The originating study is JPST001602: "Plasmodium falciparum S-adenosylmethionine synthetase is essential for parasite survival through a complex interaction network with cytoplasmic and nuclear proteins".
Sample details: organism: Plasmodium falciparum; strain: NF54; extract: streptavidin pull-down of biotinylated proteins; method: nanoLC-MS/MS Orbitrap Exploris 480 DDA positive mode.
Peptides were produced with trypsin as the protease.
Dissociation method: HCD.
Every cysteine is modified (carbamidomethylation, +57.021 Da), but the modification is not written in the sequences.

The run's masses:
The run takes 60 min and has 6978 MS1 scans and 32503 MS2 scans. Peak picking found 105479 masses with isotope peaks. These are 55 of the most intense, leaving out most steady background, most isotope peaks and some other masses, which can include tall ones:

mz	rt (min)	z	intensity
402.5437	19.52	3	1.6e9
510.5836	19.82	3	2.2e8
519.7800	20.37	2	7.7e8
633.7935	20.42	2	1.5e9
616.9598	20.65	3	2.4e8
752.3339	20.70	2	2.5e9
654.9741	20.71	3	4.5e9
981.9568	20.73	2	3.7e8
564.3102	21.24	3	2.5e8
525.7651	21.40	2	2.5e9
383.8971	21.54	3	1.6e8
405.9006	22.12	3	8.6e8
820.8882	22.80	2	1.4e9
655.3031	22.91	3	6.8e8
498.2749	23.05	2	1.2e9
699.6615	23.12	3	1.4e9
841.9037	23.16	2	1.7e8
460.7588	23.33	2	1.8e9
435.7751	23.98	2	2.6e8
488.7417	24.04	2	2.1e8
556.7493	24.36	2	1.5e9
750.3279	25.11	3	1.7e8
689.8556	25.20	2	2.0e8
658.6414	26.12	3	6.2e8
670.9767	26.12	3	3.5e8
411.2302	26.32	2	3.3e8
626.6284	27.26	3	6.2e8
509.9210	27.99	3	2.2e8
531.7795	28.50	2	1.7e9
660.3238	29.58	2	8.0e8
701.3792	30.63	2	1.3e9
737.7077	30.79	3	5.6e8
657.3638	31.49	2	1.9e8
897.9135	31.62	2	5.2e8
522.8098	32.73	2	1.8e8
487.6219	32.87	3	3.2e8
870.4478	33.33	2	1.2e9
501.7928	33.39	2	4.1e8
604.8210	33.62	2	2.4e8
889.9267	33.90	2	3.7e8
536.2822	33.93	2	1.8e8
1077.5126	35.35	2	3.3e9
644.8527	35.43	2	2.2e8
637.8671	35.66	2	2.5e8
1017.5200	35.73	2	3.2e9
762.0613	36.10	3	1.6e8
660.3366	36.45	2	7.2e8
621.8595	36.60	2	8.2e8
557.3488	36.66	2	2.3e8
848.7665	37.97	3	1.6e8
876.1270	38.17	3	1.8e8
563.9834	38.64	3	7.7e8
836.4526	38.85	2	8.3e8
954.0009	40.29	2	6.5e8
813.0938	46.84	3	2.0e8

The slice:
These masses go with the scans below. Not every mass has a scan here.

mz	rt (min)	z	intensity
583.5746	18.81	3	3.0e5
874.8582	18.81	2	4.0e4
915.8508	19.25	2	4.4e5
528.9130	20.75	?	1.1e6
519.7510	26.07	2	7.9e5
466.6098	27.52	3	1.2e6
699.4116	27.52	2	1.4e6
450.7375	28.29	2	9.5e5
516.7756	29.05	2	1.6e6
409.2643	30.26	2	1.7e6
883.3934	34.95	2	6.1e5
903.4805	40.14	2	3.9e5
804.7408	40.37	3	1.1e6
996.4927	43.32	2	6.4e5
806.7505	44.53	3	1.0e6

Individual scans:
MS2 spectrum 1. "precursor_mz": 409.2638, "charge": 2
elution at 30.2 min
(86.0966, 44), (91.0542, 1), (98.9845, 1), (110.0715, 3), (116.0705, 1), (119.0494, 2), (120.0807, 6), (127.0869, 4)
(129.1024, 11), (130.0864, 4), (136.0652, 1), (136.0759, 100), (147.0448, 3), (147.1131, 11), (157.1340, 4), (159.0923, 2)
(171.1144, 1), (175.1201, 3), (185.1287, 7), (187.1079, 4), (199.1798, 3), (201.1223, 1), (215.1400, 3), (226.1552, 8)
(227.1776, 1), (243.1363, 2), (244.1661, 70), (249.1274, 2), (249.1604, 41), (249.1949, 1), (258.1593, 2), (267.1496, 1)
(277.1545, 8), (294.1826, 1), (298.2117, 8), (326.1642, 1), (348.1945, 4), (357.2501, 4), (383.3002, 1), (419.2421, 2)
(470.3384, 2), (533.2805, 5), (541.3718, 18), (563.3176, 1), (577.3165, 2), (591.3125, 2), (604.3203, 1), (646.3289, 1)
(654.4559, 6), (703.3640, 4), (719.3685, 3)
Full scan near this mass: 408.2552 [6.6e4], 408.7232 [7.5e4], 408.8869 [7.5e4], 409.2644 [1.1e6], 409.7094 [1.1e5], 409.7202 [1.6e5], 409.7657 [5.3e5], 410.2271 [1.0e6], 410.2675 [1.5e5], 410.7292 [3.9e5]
Annotated peaks:
147.1131 → y1
244.1661 → y2
357.2501 → y3
470.3384 → y4
541.3718 → y5
654.4559 → y6
277.1545 → b2
348.1945 → b3
129.1024 → y1-H2O
130.0864 → y1-NH3
226.1552 → y2-H2O
249.1604 → a2
157.1340 → internal LA-CO
185.1287 → internal LA
199.1798 → internal LI-CO
227.1776 → internal LI
298.2117 → internal LAL
86.0966 → L/I immonium
136.0759 → Y immonium
Peptide matches:
1. YLALIPK 0.99

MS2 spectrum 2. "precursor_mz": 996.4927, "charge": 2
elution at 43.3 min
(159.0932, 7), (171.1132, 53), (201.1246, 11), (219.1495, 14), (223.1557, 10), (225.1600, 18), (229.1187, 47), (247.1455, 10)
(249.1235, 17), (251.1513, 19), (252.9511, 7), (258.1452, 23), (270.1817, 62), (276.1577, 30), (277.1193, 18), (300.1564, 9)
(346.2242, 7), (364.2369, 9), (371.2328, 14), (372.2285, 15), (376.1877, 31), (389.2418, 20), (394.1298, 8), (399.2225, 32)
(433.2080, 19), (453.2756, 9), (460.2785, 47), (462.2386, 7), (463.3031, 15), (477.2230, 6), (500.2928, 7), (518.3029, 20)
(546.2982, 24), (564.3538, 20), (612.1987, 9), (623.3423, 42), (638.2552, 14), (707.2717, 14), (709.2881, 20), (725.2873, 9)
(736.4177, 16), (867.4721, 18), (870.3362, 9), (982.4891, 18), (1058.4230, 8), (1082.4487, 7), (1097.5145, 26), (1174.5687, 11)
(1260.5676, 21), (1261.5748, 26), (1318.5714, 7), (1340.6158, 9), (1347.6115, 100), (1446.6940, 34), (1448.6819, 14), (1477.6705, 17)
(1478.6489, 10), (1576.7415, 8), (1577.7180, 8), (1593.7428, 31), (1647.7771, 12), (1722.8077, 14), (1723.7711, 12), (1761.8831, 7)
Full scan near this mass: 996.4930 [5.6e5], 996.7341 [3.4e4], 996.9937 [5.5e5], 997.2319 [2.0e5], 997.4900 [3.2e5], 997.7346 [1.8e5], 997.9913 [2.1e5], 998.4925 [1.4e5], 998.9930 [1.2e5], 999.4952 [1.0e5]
Annotated peaks:
276.1577 → y2
389.2418 → y3
460.2785 → y4
623.3423 → y5
736.4177 → y6
867.4721 → y7
982.4891 → y8
1097.5145 → y9
1260.5676 → y10
1347.6115 → y11
1446.6940 → y12
1593.7428 → y13
1722.8077 → y14
171.1132 → b2
270.1817 → b3
399.2225 → b4
546.2982 → b5
258.1452 → y2-H2O
371.2328 → y3-H2O
1576.7415 → y13-NH3
201.1246 → internal VE-CO
219.1495 → internal FV-CO
229.1187 → internal VE
247.1455 → internal FV
249.1235 → internal EF-CO
277.1193 → internal EF
376.1877 → internal VEF
1261.5748 → y10 isotope
Peptide matches:
1. GIVEFVSYDDMLYAIEK 0.99

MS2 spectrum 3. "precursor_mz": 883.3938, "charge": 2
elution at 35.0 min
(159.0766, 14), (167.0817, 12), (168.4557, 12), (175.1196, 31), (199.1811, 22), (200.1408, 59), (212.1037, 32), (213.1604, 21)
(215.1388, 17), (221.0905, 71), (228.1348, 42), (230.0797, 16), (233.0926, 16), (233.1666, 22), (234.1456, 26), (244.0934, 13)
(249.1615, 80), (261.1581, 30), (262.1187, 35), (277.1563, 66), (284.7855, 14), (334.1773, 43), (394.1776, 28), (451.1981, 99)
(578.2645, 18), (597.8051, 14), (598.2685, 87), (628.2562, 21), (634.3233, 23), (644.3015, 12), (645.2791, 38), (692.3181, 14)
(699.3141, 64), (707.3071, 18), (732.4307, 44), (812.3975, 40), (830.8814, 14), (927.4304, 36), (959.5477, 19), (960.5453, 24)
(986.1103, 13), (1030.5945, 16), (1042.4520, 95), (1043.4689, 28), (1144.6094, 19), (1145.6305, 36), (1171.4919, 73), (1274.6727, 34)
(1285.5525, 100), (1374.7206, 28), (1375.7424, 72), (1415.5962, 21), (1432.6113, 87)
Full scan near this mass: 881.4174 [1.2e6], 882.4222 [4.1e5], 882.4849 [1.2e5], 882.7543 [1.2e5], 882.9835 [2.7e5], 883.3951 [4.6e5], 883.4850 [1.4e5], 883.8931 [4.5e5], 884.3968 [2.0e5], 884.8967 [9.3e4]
Annotated peaks:
234.1456 → y2
394.1776 → y3
451.1981 → y4
598.2685 → y5
699.3141 → y6
812.3975 → y7
927.4304 → y8
1042.4520 → y9
1171.4919 → y10
1285.5525 → y11
1432.6113 → y12
221.0905 → b2
334.1773 → b3
1415.5962 → y12-NH3
578.2645 → b5-NH3
707.3071 → b6-NH3
215.1388 → internal LT
233.1666 → internal IF-CO
244.0934 → internal NE
261.1581 → internal IF
262.1187 → internal FN
Peptide matches:
1. YGIFNEDDLTFGCSK 0.99

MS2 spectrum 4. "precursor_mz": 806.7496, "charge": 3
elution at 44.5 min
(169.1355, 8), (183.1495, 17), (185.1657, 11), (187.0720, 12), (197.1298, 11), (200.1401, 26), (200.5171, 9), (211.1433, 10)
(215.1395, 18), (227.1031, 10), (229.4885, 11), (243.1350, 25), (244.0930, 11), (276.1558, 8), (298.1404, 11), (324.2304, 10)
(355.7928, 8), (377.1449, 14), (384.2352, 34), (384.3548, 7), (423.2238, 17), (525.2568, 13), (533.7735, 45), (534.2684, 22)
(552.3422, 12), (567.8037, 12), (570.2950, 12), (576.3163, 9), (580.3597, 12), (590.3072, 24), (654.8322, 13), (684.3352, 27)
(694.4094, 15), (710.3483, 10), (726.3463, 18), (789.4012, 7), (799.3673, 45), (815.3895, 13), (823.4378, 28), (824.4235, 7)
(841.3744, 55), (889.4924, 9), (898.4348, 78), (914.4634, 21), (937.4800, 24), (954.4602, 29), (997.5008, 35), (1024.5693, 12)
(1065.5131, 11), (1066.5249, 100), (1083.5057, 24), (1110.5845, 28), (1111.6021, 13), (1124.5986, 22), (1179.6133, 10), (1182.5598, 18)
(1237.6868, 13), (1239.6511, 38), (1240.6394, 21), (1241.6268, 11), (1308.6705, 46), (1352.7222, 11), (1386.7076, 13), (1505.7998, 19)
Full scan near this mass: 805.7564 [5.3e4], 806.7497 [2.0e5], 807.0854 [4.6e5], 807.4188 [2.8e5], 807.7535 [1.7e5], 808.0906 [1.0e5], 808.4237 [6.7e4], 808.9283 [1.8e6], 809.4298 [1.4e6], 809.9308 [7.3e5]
Annotated peaks:
276.1558 → y2
423.2238 → y3
570.2950 → y4
684.3352 → y5
799.3673 → y6
898.4348 → y7
997.5008 → y8
1110.5845 → y9
1352.7222 → y11
384.2352 → b3
580.3597 → b5
694.4094 → b6
823.4378 → b7
937.4800 → b8
1066.5249 → b9
533.7735 → b9 2+
1179.6133 → b10
590.3072 → b10 2+
1308.6705 → b11
654.8322 → b11 2+
789.4012 → y13-H2O 2+
525.2568 → b9-NH3 2+
200.1401 → a2
169.1355 → internal PV-CO
197.1298 → internal PV
215.1395 → internal EI-CO
243.1350 → internal EI
244.0930 → internal NE
377.1449 → internal DNF
Peptide matches:
1. NLRPVNENEIELVVDNFFEK 0.99

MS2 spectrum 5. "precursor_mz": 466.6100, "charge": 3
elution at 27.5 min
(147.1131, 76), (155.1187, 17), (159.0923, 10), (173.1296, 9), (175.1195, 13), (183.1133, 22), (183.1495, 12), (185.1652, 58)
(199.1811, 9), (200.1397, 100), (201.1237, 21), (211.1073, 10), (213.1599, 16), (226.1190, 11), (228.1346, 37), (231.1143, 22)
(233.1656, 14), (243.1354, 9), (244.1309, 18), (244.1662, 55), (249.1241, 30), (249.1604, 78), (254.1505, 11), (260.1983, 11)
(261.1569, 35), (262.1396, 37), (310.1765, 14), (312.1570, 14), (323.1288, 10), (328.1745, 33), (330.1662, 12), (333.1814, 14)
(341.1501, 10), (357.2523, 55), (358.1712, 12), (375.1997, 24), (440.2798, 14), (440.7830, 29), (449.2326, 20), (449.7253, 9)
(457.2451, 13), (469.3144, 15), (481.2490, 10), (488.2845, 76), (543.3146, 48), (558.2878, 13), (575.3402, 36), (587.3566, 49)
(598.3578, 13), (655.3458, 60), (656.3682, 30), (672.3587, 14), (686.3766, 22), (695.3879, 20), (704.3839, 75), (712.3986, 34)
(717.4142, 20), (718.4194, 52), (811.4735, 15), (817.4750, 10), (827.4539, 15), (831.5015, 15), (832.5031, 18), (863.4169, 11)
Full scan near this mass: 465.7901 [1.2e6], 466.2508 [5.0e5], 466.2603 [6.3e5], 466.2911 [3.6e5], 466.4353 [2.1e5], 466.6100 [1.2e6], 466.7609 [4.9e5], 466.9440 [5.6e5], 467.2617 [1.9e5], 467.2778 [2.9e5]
Annotated peaks:
147.1131 → y1
261.1569 → y2
375.1997 → y3
488.2845 → y4
587.3566 → y5
469.3144 → b4
598.3578 → b5
712.3986 → b6
811.4735 → b7
244.1309 → y2-NH3
358.1712 → y3-NH3
Peptide matches:
1. KLNLENVVLNNK 0.99

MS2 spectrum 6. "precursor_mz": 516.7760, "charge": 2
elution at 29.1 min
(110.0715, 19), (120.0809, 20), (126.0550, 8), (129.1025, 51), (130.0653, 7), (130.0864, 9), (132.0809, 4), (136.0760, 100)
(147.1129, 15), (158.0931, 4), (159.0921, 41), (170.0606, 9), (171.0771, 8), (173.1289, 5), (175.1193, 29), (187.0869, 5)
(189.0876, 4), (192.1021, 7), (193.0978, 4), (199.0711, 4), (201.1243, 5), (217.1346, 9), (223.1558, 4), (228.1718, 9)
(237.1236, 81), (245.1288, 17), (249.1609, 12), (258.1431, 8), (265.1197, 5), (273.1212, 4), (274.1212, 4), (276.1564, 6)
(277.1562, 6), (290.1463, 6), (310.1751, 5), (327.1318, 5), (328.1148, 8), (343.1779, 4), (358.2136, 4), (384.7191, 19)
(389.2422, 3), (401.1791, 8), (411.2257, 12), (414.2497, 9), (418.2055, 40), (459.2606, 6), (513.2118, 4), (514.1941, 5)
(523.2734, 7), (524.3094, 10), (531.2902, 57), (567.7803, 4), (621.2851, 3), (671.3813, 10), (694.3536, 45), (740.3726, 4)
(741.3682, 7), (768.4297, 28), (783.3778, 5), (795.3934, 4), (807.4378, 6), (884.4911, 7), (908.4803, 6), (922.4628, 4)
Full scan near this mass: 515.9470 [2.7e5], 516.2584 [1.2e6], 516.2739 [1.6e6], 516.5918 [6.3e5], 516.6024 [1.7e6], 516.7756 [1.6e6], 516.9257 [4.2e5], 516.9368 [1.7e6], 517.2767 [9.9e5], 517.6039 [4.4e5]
Annotated peaks:
147.1129 → y1
310.1751 → y2
411.2257 → y3
524.3094 → y4
671.3813 → y5
768.4297 → y6
384.7191 → y6 2+
265.1197 → b2
129.1025 → y1-H2O
130.0864 → y1-NH3
237.1236 → a2
358.2136 → internal PFI
459.2606 → internal PFIT
120.0809 → F immonium
136.0760 → Y immonium
Peptide matches:
1. TYPFITYK 0.99

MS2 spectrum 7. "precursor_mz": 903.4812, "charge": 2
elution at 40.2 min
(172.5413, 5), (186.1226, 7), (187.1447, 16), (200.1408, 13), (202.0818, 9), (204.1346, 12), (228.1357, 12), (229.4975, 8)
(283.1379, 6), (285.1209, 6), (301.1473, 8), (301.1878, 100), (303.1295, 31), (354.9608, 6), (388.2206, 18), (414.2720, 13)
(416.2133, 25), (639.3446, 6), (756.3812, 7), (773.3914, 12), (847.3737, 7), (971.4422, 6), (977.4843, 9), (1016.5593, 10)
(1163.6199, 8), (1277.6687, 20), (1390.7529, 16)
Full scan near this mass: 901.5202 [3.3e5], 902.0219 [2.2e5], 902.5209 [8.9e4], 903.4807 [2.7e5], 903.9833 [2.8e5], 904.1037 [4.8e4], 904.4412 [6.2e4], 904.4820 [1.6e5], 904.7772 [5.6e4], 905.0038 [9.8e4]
Annotated peaks:
204.1346 → y2
301.1878 → y3
414.2720 → y4
1016.5593 → y9
1163.6199 → y10
1277.6687 → y11
1390.7529 → y12
303.1295 → b3
416.2133 → b4
186.1226 → y2-H2O
285.1209 → b3-H2O
773.3914 → b7-NH3
388.2206 → a4
200.1408 → internal NI-CO
202.0818 → internal SN
228.1357 → internal NI
Peptide matches:
1. TSNIINFESLCIIPGK 0.99

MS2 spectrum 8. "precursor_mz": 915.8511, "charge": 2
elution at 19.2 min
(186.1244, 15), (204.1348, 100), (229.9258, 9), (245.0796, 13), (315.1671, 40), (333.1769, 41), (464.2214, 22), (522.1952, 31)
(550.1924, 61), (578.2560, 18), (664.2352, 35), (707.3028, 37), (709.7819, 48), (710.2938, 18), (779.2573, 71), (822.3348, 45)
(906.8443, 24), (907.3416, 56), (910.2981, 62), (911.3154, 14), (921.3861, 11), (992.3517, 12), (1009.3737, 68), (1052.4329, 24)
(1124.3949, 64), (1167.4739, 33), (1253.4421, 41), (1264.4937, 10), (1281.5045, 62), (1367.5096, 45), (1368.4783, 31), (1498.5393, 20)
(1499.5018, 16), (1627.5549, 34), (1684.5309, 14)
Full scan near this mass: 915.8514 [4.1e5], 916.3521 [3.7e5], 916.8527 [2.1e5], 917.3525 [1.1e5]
Annotated peaks:
204.1348 → y2
333.1769 → y3
464.2214 → y4
578.2560 → y5
707.3028 → y6
822.3348 → y7
921.3861 → y8
1052.4329 → y9
1167.4739 → y10
1281.5045 → y11
709.7819 → y12 2+
550.1924 → b5
664.2352 → b6
779.2573 → b7
910.2981 → b8
1009.3737 → b9
1124.3949 → b10
1253.4421 → b11
1498.5393 → b13
1627.5549 → b14
186.1244 → y2-H2O
315.1671 → y3-H2O
1264.4937 → y11-NH3
992.3517 → b9-NH3
522.1952 → a5
906.8443 → parent-H2O 2+
907.3416 → parent-NH3 2+
Peptide matches:
1. EN[-17.0265]GEHNDMVDENMEGK 0.70

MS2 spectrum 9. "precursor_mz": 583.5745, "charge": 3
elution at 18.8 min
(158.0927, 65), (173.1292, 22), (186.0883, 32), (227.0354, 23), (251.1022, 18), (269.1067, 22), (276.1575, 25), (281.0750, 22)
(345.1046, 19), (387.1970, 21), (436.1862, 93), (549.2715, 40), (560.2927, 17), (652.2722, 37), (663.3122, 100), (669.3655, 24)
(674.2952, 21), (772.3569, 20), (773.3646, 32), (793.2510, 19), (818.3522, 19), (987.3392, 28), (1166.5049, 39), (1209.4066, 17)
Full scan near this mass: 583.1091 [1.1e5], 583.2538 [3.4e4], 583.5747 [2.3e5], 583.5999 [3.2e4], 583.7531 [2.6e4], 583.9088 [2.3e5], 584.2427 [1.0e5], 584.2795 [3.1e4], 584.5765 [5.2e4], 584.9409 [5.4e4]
Annotated peaks:
276.1575 → y2
436.1862 → y3
549.2715 → y4
663.3122 → y5
1166.5049 → y9
652.2722 → y10 2+
186.0883 → b2
987.3392 → b8
158.0927 → a2
269.1067 → internal MH
Peptide matches:
1. NAEMHDECVNICEK 0.99

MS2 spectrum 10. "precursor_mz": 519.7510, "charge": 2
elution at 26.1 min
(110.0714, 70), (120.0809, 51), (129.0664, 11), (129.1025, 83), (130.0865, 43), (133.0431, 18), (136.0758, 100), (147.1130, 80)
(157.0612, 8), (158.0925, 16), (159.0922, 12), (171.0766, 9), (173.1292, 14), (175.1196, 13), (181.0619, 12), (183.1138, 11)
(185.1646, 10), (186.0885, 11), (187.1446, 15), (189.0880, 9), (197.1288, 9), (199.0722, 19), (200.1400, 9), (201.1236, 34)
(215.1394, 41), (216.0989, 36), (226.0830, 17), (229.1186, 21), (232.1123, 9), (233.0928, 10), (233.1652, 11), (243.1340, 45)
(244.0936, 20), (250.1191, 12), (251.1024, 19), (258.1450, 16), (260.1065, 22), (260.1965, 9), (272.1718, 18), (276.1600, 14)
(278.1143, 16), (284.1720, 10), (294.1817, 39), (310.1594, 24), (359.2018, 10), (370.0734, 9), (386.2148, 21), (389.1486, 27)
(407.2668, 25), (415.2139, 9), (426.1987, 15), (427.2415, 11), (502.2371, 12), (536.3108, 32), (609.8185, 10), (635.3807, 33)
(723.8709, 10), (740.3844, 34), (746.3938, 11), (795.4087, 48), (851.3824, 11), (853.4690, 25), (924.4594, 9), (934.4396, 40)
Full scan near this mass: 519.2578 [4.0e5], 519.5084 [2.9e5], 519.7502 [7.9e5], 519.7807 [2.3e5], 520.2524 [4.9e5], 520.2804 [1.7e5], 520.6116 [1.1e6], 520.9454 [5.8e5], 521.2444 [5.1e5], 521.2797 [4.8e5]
Annotated peaks:
147.1130 → y1
294.1817 → y2
407.2668 → y3
536.3108 → y4
635.3807 → y5
795.4087 → y6
924.4594 → y7
244.0936 → b2
129.1025 → y1-H2O
130.0865 → y1-NH3
226.0830 → b2-H2O
216.0989 → a2
389.1486 → internal ECV
502.2371 → internal CVEL
120.0809 → F immonium
133.0431 → C(cam) immonium
Peptide matches:
1. NECVELFK 0.99

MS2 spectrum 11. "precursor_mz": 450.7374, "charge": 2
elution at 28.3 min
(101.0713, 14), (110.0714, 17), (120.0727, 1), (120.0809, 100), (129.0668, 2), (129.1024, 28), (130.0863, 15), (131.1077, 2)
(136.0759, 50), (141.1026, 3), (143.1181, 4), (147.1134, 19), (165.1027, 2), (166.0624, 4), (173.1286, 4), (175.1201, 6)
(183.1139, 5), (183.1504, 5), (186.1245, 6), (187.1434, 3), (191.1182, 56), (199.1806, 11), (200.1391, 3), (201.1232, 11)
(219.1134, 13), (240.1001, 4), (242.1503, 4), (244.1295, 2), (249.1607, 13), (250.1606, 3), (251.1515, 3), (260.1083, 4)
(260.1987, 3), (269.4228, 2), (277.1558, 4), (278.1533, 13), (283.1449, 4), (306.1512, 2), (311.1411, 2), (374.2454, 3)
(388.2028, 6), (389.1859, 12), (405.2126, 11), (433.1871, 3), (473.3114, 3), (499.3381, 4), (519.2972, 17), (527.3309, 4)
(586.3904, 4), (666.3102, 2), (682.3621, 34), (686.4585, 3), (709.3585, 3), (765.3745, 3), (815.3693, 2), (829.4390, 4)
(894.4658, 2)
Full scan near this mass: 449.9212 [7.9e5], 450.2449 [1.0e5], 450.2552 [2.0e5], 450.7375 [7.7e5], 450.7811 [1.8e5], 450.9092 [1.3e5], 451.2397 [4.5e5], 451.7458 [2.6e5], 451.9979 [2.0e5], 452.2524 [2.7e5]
Annotated peaks:
147.1134 → y1
278.1533 → y2
519.2972 → y4
682.3621 → y5
219.1134 → b2
129.1024 → y1-H2O
130.0863 → y1-NH3
388.2028 → y3-H2O
389.1859 → y3-NH3
191.1182 → a2
242.1503 → internal LQ
249.1607 → internal YL-CO
260.1083 → internal QM
277.1558 → internal YL
283.1449 → internal FY-CO
311.1411 → internal FY
405.2126 → internal YLQ
101.0713 → Q immonium
120.0809 → F immonium
136.0759 → Y immonium
Peptide matches:
1. AFYLQMK 0.85

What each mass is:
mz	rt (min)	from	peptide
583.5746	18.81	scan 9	NAEMHDECVNICEK
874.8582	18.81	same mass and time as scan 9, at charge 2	NAEMHDECVNICEK
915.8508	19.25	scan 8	EN[-17.0265]GEHNDMVDENMEGK (uncertain)
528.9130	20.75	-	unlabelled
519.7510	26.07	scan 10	NECVELFK
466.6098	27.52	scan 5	KLNLENVVLNNK
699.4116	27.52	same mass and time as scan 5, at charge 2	KLNLENVVLNNK
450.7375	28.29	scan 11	AFYLQMK
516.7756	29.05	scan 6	TYPFITYK
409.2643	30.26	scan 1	YLALIPK
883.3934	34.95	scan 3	YGIFNEDDLTFGCSK
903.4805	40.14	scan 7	TSNIINFESLCIIPGK
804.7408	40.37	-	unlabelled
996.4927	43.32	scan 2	GIVEFVSYDDMLYAIEK
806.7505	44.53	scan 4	NLRPVNENEIELVVDNFFEK